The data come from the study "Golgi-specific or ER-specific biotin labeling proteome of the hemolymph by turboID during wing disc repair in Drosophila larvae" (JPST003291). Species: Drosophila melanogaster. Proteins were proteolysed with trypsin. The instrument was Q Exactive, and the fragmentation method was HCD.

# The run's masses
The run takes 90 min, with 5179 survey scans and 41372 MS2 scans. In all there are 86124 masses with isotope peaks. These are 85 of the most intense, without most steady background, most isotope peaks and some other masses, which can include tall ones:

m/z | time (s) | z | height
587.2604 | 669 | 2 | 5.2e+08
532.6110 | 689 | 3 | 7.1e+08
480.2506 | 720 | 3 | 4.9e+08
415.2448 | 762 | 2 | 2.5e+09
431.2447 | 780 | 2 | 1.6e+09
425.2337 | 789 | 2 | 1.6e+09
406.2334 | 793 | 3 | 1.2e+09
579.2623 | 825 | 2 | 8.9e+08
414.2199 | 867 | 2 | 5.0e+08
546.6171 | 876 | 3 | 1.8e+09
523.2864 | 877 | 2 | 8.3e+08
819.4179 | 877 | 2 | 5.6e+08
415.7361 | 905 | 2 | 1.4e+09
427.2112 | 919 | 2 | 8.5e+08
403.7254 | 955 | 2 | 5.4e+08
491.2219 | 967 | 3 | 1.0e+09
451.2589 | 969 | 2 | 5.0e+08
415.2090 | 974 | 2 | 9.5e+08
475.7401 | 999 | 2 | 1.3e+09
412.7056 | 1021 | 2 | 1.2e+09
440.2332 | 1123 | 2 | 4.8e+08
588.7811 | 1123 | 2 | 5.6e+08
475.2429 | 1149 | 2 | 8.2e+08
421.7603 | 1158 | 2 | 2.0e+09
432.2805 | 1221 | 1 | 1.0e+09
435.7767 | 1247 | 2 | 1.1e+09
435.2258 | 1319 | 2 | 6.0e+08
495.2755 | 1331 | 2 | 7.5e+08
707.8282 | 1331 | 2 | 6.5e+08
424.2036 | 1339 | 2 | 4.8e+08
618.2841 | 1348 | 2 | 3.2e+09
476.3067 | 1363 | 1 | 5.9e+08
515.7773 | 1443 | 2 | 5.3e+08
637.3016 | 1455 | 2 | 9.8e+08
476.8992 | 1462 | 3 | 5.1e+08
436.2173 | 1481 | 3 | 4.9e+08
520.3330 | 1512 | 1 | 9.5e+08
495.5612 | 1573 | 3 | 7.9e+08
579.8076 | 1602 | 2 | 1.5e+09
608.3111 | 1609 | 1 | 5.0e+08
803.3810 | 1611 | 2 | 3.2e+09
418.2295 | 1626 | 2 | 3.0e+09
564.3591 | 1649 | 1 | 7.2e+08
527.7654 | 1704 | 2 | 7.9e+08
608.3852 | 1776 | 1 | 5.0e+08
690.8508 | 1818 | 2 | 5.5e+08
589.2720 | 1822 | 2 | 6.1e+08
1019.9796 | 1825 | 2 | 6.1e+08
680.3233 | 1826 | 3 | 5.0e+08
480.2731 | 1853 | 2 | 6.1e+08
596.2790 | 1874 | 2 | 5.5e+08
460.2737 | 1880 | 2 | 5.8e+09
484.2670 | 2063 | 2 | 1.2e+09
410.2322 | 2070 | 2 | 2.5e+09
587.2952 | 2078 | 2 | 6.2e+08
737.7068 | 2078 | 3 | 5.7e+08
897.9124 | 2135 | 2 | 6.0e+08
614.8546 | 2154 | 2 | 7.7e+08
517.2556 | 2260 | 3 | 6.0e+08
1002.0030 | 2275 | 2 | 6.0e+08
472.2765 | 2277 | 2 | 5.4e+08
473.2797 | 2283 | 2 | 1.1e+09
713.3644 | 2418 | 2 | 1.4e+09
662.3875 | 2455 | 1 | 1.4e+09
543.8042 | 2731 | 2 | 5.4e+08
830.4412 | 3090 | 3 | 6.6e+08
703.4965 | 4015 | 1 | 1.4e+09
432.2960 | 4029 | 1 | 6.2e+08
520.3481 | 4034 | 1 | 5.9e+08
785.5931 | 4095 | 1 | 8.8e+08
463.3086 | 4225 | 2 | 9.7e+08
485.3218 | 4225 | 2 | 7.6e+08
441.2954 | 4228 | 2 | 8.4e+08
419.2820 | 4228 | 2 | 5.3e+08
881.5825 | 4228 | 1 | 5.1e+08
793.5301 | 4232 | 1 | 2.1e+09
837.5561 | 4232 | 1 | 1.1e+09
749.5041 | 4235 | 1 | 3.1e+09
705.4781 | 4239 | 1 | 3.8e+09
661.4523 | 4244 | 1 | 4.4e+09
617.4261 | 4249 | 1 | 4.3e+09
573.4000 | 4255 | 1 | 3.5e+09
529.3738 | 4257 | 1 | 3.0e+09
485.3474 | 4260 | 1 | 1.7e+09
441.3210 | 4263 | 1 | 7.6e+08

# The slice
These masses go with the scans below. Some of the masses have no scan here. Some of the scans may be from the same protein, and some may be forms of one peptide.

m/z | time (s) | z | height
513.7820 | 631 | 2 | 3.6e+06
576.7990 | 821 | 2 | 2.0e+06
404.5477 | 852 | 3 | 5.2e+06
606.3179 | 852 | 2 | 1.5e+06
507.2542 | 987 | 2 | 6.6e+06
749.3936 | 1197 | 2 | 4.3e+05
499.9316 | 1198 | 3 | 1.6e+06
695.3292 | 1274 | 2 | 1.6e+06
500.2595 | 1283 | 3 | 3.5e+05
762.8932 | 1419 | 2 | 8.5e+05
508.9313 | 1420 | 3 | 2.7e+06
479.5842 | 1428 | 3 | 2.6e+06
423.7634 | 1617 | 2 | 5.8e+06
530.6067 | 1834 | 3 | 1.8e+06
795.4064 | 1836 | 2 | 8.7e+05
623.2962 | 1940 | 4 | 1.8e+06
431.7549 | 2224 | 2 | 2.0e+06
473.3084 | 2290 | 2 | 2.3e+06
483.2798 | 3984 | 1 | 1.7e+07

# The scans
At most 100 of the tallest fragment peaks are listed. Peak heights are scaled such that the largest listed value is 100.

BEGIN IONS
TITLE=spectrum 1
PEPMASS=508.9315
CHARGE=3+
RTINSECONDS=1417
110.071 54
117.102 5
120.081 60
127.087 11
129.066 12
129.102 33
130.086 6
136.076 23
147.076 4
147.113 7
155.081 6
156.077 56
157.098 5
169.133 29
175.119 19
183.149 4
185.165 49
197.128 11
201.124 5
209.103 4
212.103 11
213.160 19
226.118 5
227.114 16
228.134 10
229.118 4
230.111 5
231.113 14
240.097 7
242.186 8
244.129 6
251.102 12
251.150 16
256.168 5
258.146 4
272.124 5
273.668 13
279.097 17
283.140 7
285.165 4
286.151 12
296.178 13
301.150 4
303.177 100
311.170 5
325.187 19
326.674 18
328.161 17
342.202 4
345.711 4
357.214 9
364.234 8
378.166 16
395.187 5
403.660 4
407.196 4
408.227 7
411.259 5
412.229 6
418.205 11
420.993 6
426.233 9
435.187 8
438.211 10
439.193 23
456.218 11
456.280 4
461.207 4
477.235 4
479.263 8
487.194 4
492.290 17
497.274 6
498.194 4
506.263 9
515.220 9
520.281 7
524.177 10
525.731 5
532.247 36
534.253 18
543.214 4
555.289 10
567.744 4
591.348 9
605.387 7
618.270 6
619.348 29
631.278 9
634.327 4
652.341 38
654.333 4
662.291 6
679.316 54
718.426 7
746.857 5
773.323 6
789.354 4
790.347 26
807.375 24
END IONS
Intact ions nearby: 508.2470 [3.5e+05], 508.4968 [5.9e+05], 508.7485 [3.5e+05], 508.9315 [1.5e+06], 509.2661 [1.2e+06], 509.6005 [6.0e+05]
Likeliest peptide: LKDYVVQFNDQR - near certain
Assigned peaks: 120.08: imm F, 136.08: imm Y, 175.12: y1, 242.19: b2, 285.17: y2-H2O, 286.15: y2-NH3, 303.18: y2, 357.21: b3, 378.17: DYV internal, 395.19: y6-H2O(2+), 407.20: KDY internal, 418.21: y3, 477.24: DYVV internal, 497.27: b8(2+), 506.26: KDYV internal, 515.22: y4-NH3, 520.28: b4, 532.25: y4, 591.35: a5, 619.35: b5, 662.29: y5-NH3, 679.32: y5, 790.35: y6-NH3, 807.38: y6

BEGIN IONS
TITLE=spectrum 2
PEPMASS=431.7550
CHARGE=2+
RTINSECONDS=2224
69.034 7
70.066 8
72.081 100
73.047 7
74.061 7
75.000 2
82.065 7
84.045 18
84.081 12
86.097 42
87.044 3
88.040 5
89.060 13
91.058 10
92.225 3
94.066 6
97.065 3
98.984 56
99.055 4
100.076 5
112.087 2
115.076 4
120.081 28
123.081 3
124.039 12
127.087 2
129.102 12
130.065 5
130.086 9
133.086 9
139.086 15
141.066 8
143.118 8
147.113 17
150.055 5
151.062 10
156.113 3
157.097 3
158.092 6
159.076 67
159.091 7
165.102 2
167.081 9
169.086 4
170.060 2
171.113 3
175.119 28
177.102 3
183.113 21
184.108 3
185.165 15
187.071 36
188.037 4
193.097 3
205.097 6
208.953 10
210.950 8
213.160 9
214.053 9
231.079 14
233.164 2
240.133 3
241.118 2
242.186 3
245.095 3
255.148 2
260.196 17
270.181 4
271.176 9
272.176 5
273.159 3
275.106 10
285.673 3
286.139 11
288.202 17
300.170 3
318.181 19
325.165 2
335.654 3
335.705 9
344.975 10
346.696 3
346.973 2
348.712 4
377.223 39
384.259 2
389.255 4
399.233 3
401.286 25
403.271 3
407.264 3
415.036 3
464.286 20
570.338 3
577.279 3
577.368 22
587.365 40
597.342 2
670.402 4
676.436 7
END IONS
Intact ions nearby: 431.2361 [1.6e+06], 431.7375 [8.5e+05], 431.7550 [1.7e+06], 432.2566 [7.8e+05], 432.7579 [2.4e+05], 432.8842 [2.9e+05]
Likeliest peptide: DAVLGFLK - near certain
Assigned peaks: 72.08: imm V, 84.08: imm K-NH3, 86.10: imm L/I, 88.04: a1, 120.08: imm F, 129.10: y1-H2O, 130.09: y1-NH3, 147.11: y1, 159.08: a2, 187.07: b2, 242.19: y2-H2O, 260.20: y2, 270.18: VLG internal, 286.14: b3, 318.18: LGF internal, 389.26: y3-H2O, 407.26: y3, 464.29: y4, 577.37: y5, 676.44: y6

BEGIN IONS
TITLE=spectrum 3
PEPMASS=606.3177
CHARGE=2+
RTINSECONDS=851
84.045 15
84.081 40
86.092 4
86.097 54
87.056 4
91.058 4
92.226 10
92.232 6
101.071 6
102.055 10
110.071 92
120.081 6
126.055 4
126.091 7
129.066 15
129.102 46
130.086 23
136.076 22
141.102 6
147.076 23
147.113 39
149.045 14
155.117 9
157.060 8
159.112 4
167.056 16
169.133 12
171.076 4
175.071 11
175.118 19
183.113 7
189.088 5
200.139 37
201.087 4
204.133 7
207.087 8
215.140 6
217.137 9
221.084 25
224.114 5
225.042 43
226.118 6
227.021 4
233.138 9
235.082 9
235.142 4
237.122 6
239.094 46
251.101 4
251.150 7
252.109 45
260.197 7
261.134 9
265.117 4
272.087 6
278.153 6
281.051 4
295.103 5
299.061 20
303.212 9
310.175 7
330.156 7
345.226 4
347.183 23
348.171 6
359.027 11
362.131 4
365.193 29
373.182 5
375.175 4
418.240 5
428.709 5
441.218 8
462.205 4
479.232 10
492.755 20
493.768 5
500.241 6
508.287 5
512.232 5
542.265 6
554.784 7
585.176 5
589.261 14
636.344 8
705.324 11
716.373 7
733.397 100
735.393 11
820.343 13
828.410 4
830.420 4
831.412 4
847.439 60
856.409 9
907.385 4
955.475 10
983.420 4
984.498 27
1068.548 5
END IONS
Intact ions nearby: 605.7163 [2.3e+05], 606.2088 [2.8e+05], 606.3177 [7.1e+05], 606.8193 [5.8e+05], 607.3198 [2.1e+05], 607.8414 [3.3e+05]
Likeliest peptide: NIHNPQFVSR - near certain
Assigned peaks: 84.05: imm Q-NH3, 86.10: imm L/I, 87.06: a1, 101.07: imm Q, 110.07: imm H, 120.08: imm F, 175.12: y1, 200.14: a2, 347.18: b3-H2O, 365.19: b3, 462.21: b4-NH3, 479.23: b4, 492.76: y8(2+), 508.29: y4, 636.34: y5, 716.37: y6-NH3, 733.40: y6, 830.42: y7-NH3, 847.44: y7, 984.50: y8

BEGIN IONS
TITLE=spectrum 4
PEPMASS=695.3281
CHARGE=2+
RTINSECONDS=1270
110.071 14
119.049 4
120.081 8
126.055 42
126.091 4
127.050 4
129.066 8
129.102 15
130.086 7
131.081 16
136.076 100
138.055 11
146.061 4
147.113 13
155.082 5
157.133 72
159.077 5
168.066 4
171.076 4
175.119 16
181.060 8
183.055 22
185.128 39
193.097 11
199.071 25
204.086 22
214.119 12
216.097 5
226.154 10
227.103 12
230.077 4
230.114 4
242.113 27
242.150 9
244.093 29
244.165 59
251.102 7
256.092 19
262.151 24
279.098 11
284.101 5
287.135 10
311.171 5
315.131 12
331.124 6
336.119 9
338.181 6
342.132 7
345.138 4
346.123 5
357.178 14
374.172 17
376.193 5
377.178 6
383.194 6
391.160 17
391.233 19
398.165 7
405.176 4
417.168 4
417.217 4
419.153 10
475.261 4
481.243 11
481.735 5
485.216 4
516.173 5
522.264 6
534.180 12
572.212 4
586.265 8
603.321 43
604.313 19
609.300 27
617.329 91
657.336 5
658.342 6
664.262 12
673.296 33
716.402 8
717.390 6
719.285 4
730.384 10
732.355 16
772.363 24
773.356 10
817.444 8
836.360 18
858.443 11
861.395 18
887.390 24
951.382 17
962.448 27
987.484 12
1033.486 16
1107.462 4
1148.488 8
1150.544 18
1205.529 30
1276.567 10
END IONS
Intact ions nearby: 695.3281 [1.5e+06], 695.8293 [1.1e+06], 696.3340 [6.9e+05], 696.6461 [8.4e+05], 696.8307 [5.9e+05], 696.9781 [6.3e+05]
Likeliest peptide: LAGDATEDPEFPK - near certain
Assigned peaks: 120.08: imm F, 129.10: y1-H2O, 130.09: y1-NH3, 147.11: y1, 157.13: a2, 185.13: b2, 226.15: y2-H2O, 242.15: b3, 244.09: AGD internal, 244.17: y2, 315.13: AGDA internal, 342.13: EDP internal, 345.14: GDAT internal, 346.12: TED internal, 357.18: b4, 374.17: PEF internal, 391.23: y3, 617.33: y5, 732.36: y6, 861.40: y7, 962.45: y8, 1033.49: y9, 1205.53: y11, 1276.57: y12
Likely interfering peptide: TNGYDYSTM[Oxidation]YR, 2+, precursor 693.79. Ions: 175.12: y1, 216.10: b2, 338.18: y2, 485.22: y3, 586.27: y4, 673.30: y5, 836.36: y6, 951.38: y7

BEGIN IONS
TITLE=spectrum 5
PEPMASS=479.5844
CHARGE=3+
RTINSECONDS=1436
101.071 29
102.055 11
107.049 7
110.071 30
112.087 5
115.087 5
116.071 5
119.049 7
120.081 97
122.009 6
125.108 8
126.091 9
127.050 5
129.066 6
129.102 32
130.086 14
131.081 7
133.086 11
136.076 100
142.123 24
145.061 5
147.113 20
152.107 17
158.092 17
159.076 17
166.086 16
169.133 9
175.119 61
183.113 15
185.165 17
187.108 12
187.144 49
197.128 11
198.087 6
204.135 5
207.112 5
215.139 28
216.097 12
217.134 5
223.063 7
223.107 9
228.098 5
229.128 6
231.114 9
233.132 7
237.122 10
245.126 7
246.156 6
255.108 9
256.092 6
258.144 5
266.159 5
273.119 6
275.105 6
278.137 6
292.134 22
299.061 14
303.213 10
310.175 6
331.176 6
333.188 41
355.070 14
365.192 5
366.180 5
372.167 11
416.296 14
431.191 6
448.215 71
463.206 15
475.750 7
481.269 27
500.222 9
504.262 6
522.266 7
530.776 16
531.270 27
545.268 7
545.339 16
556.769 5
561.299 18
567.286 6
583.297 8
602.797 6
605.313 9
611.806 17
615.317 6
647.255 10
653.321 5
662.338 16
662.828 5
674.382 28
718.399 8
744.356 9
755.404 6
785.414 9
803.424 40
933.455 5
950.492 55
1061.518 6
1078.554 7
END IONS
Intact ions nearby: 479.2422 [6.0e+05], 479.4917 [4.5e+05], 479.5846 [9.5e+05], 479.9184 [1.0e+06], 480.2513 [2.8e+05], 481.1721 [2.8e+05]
Likeliest peptide: LTGSQFEEELKR - near certain
Assigned peaks: 101.07: imm Q, 102.06: imm E, 112.09: imm R-NH3, 120.08: imm F, 158.09: y1-NH3, 175.12: y1, 187.14: a2, 197.13: b2-H2O, 215.14: b2, 255.11: GSQ-H2O internal, 273.12: GSQ internal, 303.21: y2, 416.30: y3, 475.75: y7(2+), 530.78: y8-H2O(2+), 531.27: y8-NH3(2+), 545.34: y4, 583.30: y9(2+), 602.80: y10-H2O(2+), 611.81: y10(2+), 653.32: y11-H2O(2+), 674.38: y5, 785.41: y6-H2O, 803.42: y6, 950.49: y7, 1061.52: y8-NH3, 1078.55: y8
Likely interfering peptide: LNHKPFSYTYTIDSAR, 4+, precursor 478.99. Ions: 246.16: y2, 333.19: y3, 365.19: b3, 448.22: y4, 561.30: y5

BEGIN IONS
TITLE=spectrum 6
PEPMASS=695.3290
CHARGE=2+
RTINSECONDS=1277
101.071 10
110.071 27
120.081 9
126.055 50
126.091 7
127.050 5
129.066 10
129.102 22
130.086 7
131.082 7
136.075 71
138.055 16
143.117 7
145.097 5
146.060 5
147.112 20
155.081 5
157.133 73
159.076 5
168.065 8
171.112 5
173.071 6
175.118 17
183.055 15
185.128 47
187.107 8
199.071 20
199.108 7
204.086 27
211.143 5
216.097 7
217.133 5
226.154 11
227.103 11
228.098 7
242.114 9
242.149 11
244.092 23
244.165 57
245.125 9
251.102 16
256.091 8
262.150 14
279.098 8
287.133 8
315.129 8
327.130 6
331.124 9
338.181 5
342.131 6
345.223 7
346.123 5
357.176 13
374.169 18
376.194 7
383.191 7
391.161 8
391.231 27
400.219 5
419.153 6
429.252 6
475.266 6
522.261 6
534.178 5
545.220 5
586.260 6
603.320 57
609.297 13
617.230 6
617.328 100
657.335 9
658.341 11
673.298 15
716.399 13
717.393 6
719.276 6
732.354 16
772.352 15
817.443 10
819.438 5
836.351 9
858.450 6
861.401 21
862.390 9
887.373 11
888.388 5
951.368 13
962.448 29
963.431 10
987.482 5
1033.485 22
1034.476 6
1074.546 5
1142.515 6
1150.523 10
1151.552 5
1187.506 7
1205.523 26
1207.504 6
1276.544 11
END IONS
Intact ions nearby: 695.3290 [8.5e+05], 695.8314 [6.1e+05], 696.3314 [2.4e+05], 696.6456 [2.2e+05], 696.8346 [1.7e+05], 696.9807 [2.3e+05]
The same precursor as scan 4 and at about the same time. The peaks in common include scan 4's y2, y3, y5, y6, y7, y8, y9 and y11.
Likeliest peptide: LAGDATEDPEFPK - near certain
Assigned peaks: 120.08: imm F, 129.10: y1-H2O, 130.09: y1-NH3, 147.11: y1, 157.13: a2, 185.13: b2, 226.15: y2-H2O, 242.15: b3, 244.09: AGD internal, 244.17: y2, 315.13: AGDA internal, 342.13: EDP internal, 346.12: TED internal, 357.18: b4, 374.17: PEF internal, 391.23: y3, 617.33: y5, 732.35: y6, 861.40: y7, 962.45: y8, 1033.49: y9, 1187.51: y11-H2O, 1205.52: y11

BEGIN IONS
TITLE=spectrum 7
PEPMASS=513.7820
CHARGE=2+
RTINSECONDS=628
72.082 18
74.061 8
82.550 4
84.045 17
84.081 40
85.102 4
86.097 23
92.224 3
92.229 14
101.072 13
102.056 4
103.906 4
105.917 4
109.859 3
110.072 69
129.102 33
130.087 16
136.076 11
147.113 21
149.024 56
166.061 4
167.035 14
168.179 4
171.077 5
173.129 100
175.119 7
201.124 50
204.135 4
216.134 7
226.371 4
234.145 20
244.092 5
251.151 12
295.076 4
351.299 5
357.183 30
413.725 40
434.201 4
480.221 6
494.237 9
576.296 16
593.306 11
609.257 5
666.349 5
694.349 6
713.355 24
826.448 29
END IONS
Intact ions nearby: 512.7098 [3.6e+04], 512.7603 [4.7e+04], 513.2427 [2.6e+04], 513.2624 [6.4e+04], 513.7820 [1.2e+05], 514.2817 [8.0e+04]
Likeliest peptide: TVLHNEVSK - near certain
Assigned peaks: 72.08: imm V, 74.06: a1, 84.05: imm E-H2O, 84.08: imm K-NH3, 86.10: imm L/I, 102.06: imm E, 110.07: imm H, 129.10: y1-H2O, 130.09: y1-NH3, 147.11: y1, 173.13: a2, 201.12: b2, 216.13: y2-H2O, 234.15: y2, 244.09: NE internal, 251.15: LH internal, 357.18: y6(2+), 413.73: y7(2+), 480.22: HNEV internal, 494.24: LHNE internal, 576.30: y5, 694.35: b6, 713.36: y6, 826.45: y7

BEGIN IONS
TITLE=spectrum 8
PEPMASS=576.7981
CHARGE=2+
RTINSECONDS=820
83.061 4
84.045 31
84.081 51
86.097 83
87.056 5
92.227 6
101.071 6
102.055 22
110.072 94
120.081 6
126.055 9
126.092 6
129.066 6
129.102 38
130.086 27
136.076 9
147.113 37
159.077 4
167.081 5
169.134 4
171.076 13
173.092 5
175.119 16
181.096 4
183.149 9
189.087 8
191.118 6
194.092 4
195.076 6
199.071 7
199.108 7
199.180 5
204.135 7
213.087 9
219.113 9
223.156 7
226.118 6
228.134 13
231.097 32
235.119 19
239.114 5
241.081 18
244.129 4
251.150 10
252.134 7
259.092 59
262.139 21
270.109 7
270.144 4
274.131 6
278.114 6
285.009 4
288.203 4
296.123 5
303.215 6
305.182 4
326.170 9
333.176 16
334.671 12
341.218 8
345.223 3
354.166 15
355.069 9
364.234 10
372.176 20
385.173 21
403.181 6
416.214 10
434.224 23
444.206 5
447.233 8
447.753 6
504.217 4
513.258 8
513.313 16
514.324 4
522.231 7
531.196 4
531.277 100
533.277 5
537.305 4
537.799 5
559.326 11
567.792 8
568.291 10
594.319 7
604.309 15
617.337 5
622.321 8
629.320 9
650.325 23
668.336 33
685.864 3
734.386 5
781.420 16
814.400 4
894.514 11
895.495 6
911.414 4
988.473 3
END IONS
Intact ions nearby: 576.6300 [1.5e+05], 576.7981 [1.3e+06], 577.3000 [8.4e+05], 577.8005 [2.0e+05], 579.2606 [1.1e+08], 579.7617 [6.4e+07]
Likeliest peptide: EELLHPTADK - near certain
Assigned peaks: 84.05: imm E-H2O, 84.08: imm K-NH3, 86.10: imm L/I, 102.06: a1, 110.07: imm H, 129.10: y1-H2O, 130.09: y1-NH3, 147.11: y1, 173.09: TA internal, 181.10: PT-H2O internal, 199.11: PT internal, 223.16: LH-CO internal, 231.10: a2, 235.12: HP internal, 241.08: b2-H2O, 244.13: y2-H2O, 251.15: LH internal, 252.13: PTA-H2O internal, 259.09: b2, 262.14: y2, 270.14: PTA internal, 333.18: y3, 334.67: y6(2+), 354.17: b3-H2O, 364.23: LLH internal, 372.18: b3, 385.17: PTAD internal, 416.21: y4-H2O, 434.22: y4, 447.75: y8(2+), 531.28: y5, 567.79: precursor-H2O(2+), 568.29: precursor-H2O(2+) 13C, 604.31: b5-H2O, 622.32: b5, 650.33: y6-H2O, 668.34: y6, 781.42: y7, 988.47: b9-H2O

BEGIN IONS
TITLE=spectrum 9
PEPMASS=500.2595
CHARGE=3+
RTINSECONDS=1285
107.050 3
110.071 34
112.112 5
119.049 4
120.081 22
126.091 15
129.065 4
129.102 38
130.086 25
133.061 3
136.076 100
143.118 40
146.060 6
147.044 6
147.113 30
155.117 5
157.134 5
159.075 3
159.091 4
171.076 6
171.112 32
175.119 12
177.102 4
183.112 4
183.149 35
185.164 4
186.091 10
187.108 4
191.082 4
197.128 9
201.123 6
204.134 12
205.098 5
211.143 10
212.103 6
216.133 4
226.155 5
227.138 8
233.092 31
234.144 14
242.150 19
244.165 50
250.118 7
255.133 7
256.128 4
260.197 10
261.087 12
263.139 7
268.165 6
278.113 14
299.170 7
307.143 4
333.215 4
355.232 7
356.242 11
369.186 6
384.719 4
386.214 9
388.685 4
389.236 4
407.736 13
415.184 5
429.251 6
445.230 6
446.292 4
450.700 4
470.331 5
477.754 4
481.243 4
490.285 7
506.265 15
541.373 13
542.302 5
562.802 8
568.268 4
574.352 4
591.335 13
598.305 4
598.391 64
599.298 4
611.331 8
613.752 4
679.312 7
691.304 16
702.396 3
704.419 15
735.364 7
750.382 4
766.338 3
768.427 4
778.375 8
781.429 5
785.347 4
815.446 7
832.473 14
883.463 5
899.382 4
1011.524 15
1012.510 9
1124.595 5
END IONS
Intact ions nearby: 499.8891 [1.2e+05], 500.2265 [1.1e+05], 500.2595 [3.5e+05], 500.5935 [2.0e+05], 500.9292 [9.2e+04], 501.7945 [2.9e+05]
Likeliest peptide: YNPLGAN[Deamidated]GHQLVSK - near certain
Assigned peaks: 110.07: imm H, 129.10: y1-H2O, 130.09: y1-NH3, 136.08: imm Y, 147.11: y1, 216.13: y2-H2O, 234.14: y2, 242.15: LGA internal, 250.12: a2, 261.09: b2-NH3, 268.17: PLG internal, 278.11: b2, 333.22: y3, 384.72: y7(2+), 446.29: y4, 477.75: y9(2+), 506.27: y10(2+), 562.80: y11(2+), 574.35: y5, 598.31: b6-H2O, 611.33: y12(2+), 768.43: y7, 883.46: y8, 1011.52: y10, 1124.60: y11

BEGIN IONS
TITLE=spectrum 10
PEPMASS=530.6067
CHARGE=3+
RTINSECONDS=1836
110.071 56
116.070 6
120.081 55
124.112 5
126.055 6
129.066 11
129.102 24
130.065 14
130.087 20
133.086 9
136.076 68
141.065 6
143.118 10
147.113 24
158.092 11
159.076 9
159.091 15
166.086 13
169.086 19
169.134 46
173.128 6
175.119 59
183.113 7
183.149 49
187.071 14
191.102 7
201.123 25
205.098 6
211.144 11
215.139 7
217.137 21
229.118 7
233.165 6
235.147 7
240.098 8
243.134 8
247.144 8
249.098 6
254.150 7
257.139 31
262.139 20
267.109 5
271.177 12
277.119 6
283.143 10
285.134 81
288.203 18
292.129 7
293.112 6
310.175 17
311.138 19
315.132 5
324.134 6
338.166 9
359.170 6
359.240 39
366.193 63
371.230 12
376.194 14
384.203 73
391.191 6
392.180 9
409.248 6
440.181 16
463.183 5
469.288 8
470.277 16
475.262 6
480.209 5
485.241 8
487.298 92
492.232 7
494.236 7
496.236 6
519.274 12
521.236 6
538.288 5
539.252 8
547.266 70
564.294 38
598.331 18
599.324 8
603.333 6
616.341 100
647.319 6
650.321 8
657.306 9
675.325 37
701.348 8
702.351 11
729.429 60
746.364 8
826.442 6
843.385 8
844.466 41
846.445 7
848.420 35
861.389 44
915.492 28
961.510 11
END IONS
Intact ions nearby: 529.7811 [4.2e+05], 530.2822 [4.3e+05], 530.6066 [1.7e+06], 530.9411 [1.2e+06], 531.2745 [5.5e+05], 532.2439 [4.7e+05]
Likeliest peptide: HFVYQADLEQAIR - near certain
Assigned peaks: 110.07: imm H, 120.08: imm F, 136.08: imm Y, 158.09: y1-NH3, 159.08: AD-CO internal, 175.12: y1, 187.07: AD internal, 201.12: DL-CO internal, 215.14: LE-CO internal, 229.12: DL internal, 243.13: LE internal, 247.14: FV internal, 257.14: a2, 271.18: y2-NH3, 285.13: b2, 288.20: y2, 292.13: YQ internal, 315.13: QAD internal, 338.17: b5(2+), 359.24: y3, 366.19: b3-H2O, 384.20: b3, 469.29: y4-H2O, 487.30: y4, 519.27: a4, 547.27: b4, 598.33: y5-H2O, 616.34: y5, 675.33: b5, 729.43: y6, 746.36: b6, 826.44: y7-H2O, 843.39: b7-H2O, 861.39: b7, 915.49: y8

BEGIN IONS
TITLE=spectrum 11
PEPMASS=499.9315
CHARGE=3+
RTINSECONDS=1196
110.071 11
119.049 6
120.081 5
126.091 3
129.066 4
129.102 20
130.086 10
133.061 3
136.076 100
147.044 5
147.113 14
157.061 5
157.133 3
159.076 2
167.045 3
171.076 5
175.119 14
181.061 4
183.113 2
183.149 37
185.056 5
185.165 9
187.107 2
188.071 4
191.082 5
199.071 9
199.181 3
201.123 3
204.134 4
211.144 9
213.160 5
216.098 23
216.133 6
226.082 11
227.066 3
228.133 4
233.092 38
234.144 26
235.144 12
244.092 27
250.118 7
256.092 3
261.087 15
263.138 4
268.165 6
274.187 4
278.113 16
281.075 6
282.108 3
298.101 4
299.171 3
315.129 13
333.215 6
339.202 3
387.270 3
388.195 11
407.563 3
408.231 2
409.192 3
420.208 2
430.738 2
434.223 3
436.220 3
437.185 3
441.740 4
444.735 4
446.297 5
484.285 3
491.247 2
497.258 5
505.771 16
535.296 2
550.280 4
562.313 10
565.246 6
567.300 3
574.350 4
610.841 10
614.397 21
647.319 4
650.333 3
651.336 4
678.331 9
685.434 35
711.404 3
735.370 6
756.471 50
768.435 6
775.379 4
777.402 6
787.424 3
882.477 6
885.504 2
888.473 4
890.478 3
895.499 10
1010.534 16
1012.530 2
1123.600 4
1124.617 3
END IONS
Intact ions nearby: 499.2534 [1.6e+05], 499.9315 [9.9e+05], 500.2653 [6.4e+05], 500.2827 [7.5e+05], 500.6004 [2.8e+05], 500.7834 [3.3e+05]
Compared with scan 9, this peptide measures about 0.98 Da lighter. Shared peaks include scan 9's b2, y1, y2, y3, y4, y5 and y7. Moved by the same mass, divided by the ion's charge: that scan's y8 to 882.48, y10 to 1010.53, y10(2+) to 505.77, y11(2+) to 562.31, y12(2+) to 610.84.
Likeliest peptide: YNPLGANGHQLVSK - near certain
Assigned peaks: 110.07: imm H, 129.10: y1-H2O, 130.09: y1-NH3, 136.08: imm Y, 147.11: y1, 216.13: y2-H2O, 234.14: y2, 250.12: a2, 261.09: b2-NH3, 268.17: PLG internal, 278.11: b2, 333.22: y3, 339.20: PLGA internal, 407.56: y12(3+), 437.19: NGHQ internal, 441.74: y8(2+), 446.30: y4, 497.26: y10-NH3(2+), 505.77: y10(2+), 562.31: y11(2+), 574.35: y5, 610.84: y12(2+), 768.44: y7, 882.48: y8, 1010.53: y10
Likely interfering peptide: NEAAINIVR, 2+, precursor 500.28. Ions: 175.12: y1, 244.09: b2, 274.19: y2, 315.13: b3, 387.27: y3, 614.40: y5, 685.43: y6, 756.47: y7

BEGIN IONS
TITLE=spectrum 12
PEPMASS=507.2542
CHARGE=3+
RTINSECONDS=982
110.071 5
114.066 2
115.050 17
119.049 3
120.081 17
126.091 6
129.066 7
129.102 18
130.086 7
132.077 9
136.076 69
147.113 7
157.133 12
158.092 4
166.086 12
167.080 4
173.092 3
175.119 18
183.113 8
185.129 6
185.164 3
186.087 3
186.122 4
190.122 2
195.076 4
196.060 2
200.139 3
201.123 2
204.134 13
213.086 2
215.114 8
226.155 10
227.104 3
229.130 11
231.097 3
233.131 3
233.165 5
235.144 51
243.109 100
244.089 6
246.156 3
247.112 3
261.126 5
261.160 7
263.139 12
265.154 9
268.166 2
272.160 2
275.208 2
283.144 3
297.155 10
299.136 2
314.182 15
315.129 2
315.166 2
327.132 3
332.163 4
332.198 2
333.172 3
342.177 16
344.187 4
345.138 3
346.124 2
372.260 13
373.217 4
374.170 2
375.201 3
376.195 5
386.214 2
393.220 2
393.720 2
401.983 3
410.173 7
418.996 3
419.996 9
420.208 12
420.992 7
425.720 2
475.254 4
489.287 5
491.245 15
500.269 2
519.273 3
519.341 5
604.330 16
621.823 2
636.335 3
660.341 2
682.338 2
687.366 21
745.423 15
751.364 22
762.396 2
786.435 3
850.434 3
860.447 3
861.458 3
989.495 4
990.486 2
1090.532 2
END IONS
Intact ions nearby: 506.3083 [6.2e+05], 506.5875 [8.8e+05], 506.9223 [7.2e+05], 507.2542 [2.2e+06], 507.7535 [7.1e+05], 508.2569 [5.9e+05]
Likeliest peptide: LAGDATEDPEFPKK isolated at M+2 - very likely
Assigned peaks: 120.08: imm F, 129.10: y1-H2O, 130.09: y1-NH3, 147.11: y1, 157.13: a2, 185.13: b2, 275.21: y2, 372.26: y3, 373.22: y6(2+), 745.42: y6, 860.45: y7, 989.50: y8, 1090.53: y9

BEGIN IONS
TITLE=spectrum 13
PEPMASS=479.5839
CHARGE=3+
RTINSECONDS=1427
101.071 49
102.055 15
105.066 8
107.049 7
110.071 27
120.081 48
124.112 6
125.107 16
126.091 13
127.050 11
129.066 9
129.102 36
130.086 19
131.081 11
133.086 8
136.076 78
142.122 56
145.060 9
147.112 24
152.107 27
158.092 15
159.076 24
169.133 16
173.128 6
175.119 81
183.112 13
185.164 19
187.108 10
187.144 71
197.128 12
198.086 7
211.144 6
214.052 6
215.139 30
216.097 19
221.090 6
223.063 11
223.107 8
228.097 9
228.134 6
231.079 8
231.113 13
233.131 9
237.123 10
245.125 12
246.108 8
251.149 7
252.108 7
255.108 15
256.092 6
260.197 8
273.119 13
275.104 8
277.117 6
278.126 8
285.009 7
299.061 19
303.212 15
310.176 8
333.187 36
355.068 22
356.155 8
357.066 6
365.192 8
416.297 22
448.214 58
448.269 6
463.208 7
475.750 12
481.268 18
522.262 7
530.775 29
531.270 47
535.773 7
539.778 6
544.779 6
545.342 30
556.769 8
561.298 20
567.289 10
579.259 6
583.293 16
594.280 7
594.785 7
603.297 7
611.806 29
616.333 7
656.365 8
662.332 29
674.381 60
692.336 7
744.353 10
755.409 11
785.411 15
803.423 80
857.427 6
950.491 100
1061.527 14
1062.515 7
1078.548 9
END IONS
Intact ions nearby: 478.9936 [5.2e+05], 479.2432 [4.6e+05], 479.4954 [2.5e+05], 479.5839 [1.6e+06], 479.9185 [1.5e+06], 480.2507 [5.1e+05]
Same precursor as scan 5 and at about the same time. The peaks in common include scan 5's y4, y5, y6, y7, y7(2+), y8, y9(2+) and y10(2+).
Likeliest peptide: LTGSQFEEELKR - near certain
Assigned peaks: 101.07: imm Q, 102.06: imm E, 120.08: imm F, 127.05: GS-H2O internal, 131.08: TG-CO internal, 145.06: GS internal, 158.09: y1-NH3, 159.08: TG internal, 175.12: y1, 187.14: a2, 197.13: b2-H2O, 198.09: SQ-H2O internal, 215.14: b2, 216.10: SQ internal, 228.10: TGS-H2O internal, 246.11: TGS internal, 255.11: GSQ-H2O internal, 273.12: GSQ internal, 277.12: FE internal, 303.21: y2, 416.30: y3, 475.75: y7(2+), 530.78: y8-H2O(2+), 531.27: y8-NH3(2+), 539.78: y8(2+), 545.34: y4, 583.29: y9(2+), 603.30: y10-NH3(2+), 611.81: y10(2+), 656.37: y5-H2O, 662.33: y11(2+), 674.38: y5, 785.41: y6-H2O, 803.42: y6, 950.49: y7, 1061.53: y8-NH3, 1078.55: y8
Likely interfering peptide: LNHKPFSYTYTIDSAR, 4+, precursor 478.99. Ions: 228.13: b2, 333.19: y3, 365.19: b3, 448.21: y4, 561.30: y5

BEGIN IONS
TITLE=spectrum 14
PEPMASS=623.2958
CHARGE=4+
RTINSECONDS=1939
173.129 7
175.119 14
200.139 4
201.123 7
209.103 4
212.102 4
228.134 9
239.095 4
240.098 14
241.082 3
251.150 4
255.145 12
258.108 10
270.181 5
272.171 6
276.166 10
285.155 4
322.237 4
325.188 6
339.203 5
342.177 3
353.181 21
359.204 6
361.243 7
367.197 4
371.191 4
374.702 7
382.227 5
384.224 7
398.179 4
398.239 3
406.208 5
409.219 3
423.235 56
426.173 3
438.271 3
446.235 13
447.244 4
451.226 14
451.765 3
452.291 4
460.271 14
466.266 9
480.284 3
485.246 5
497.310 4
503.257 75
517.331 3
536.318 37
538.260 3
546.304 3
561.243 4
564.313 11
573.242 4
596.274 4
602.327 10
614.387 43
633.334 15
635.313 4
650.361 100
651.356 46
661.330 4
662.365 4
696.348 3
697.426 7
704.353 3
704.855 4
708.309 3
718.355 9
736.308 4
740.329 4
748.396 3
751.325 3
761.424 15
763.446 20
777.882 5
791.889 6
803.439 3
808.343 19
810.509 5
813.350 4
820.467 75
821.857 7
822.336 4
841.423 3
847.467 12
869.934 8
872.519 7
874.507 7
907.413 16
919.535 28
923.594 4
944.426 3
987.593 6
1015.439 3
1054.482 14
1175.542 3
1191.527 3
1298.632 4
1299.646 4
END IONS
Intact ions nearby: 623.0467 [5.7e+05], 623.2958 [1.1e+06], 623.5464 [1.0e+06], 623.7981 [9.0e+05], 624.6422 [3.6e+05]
Likeliest peptide: LEAHLSPVYSSNHFVGC[+45.9877]VGSSPR isolated at M+1 - very likely
Assigned peaks: 175.12: y1, 255.15: y2-NH3, 272.17: y2, 342.18: y3-NH3, 359.20: y3, 374.70: b7(2+), 409.22: AHLS internal, 423.24: a4, 426.17: SSNH internal, 446.24: y4, 451.23: b4, 485.25: y5-H2O, 503.26: y5, 536.32: a5, 546.30: b5-H2O, 564.31: b5, 596.27: y11(2+), 602.33: y6, 633.33: b6-H2O, 718.36: b13(2+), 740.33: y14(2+), 748.40: b7, 751.33: y7, 791.89: b14(2+), 808.34: y8, 813.35: y15-NH3(2+), 821.86: y15(2+), 841.42: b15(2+), 847.47: b8, 869.93: b16(2+), 907.41: y9, 944.43: b17(2+), 1054.48: y10, 1191.53: y11, 1298.63: b12, 1299.65: b12 13C

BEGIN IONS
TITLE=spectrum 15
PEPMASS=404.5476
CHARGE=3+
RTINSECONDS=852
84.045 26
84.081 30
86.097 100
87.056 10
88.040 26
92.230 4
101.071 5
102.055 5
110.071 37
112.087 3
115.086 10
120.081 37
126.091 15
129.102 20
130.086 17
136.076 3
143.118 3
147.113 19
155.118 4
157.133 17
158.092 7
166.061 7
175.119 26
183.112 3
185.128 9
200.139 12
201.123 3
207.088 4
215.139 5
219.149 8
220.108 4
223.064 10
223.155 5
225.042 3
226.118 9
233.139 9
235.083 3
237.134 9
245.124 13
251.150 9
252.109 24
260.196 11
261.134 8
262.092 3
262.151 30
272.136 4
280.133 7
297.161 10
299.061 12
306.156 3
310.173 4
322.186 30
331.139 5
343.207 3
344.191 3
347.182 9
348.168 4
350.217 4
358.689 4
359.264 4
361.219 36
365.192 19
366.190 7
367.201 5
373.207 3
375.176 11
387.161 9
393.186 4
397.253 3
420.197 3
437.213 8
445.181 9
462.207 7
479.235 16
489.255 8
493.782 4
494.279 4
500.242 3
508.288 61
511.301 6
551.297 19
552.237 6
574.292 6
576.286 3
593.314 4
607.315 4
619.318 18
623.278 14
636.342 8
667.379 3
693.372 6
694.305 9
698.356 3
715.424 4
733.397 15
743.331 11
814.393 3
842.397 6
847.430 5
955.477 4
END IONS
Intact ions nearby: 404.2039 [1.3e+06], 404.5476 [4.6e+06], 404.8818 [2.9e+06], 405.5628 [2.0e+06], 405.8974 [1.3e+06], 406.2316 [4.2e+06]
Same neutral mass as scan 3, at another charge and at about the same time. Recurring here: scan 3's b3, b4, y1, y4, y5, y6 and y7.
Likeliest peptide: NIHNPQFVSR - very likely
Assigned peaks: 84.05: imm Q-NH3, 86.10: imm L/I, 87.06: a1, 101.07: imm Q, 110.07: imm H, 112.09: imm R-NH3, 120.08: imm F, 158.09: y1-NH3, 175.12: y1, 200.14: a2, 223.16: IH-CO internal, 226.12: PQ internal, 245.12: y2-NH3, 251.15: IH internal, 252.11: HN internal, 262.15: y2, 280.13: b5-NH3(2+), 343.21: y3-H2O, 344.19: y3-NH3, 347.18: b3-H2O, 348.17: b3-NH3, 358.69: y6-NH3(2+), 361.22: y3, 365.19: b3, 367.20: y6(2+), 462.21: b4-NH3, 479.24: b4, 508.29: y4, 576.29: b5, 619.32: y5-NH3, 636.34: y5, 733.40: y6, 847.43: y7

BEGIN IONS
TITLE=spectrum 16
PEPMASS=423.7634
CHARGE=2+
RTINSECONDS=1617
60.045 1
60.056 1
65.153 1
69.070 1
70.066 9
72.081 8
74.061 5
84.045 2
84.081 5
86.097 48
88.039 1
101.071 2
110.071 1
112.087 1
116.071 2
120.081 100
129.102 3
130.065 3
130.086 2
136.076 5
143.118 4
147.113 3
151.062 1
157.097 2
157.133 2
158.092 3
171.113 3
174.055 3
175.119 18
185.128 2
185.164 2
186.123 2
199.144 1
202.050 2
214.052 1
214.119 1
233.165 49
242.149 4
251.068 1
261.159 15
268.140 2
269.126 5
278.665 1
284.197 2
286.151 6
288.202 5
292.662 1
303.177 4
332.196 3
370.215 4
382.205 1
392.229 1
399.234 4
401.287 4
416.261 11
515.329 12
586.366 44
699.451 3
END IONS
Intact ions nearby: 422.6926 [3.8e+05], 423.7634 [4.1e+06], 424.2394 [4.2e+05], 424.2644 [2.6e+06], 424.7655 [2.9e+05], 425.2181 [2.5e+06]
Likeliest peptide: FLAVLQR - near certain
Assigned peaks: 72.08: imm V, 84.05: imm Q-NH3, 86.10: imm L/I, 101.07: imm Q, 112.09: imm R-NH3, 120.08: imm F, 143.12: AV-CO internal, 157.13: LA-CO internal, 158.09: y1-NH3, 171.11: AV internal, 175.12: y1, 185.13: LA internal, 233.17: a2, 242.15: LQ internal, 261.16: b2, 284.20: LAV internal, 286.15: y2-NH3, 303.18: y2, 332.20: b3, 399.23: y3-NH3, 416.26: y3, 515.33: y4, 586.37: y5, 699.45: y6

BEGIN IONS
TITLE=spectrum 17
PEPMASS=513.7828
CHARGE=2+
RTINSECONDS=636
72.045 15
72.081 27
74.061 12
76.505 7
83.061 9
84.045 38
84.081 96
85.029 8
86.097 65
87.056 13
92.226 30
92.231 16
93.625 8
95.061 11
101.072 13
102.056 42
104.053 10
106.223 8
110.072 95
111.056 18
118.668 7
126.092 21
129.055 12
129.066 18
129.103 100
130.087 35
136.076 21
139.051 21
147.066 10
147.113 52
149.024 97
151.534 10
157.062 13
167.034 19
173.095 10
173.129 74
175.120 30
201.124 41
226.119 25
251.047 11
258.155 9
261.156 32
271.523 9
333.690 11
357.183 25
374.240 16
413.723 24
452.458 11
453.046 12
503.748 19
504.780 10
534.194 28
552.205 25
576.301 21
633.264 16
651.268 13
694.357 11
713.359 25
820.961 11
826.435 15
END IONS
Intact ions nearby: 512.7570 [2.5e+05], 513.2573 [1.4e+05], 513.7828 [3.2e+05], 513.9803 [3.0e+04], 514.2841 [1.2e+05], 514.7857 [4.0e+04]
Same precursor as scan 7 and at about the same time. The peaks in common include that scan's b2, b6, y1, y5, y6, y6(2+), y7 and y7(2+).
Likeliest peptide: TVLHNEVSK - near certain
Assigned peaks: 72.08: imm V, 74.06: a1, 84.05: imm E-H2O, 84.08: imm K-NH3, 86.10: imm L/I, 87.06: imm N, 102.06: imm E, 110.07: imm H, 129.10: y1-H2O, 130.09: y1-NH3, 147.11: y1, 173.13: a2, 201.12: b2, 357.18: y6(2+), 413.72: y7(2+), 504.78: precursor-H2O(2+), 576.30: y5, 694.36: b6, 713.36: y6, 826.44: y7

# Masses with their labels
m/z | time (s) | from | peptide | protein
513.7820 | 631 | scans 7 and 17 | TVLHNEVSK | Qsox1
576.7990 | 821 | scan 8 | EELLHPTADK | Qsox1
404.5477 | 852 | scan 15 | NIHNPQFVSR | Qsox1
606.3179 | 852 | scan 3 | NIHNPQFVSR | Qsox1
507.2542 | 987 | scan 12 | LAGDATEDPEFPKK isolated at M+2 | Qsox1
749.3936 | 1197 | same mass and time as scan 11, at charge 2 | YNPLGANGHQLVSK | Qsox1
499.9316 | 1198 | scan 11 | YNPLGANGHQLVSK | Qsox1
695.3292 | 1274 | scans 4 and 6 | LAGDATEDPEFPK | Qsox1
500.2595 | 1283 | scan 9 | YNPLGAN[Deamidated]GHQLVSK | Qsox1
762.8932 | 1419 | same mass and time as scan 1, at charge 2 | LKDYVVQFNDQR | Qsox1
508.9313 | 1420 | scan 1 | LKDYVVQFNDQR | Qsox1
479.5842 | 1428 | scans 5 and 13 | LTGSQFEEELKR | Qsox1
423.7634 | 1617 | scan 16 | FLAVLQR | Qsox1
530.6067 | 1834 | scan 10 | HFVYQADLEQAIR | Qsox1
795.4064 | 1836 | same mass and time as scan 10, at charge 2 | HFVYQADLEQAIR | Qsox1
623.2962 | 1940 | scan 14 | LEAHLSPVYSSNHFVGC[+45.9877]VGSSPR isolated at M+1 | Qsox1
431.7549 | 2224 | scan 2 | DAVLGFLK | Qsox1
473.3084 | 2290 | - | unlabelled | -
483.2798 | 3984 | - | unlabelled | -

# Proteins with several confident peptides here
- Scans 1, 2, 3, 4, 5, 6, 7, 8, 9, 10, 11, 12, 13, 14, 15, 16 and 17: 12 peptides of Sulfhydryl oxidase (Qsox1, Q7JQR3). These scans cover residues 320-341, 356-423, 508-521, 550-567 and 573-582 of its 637 residues.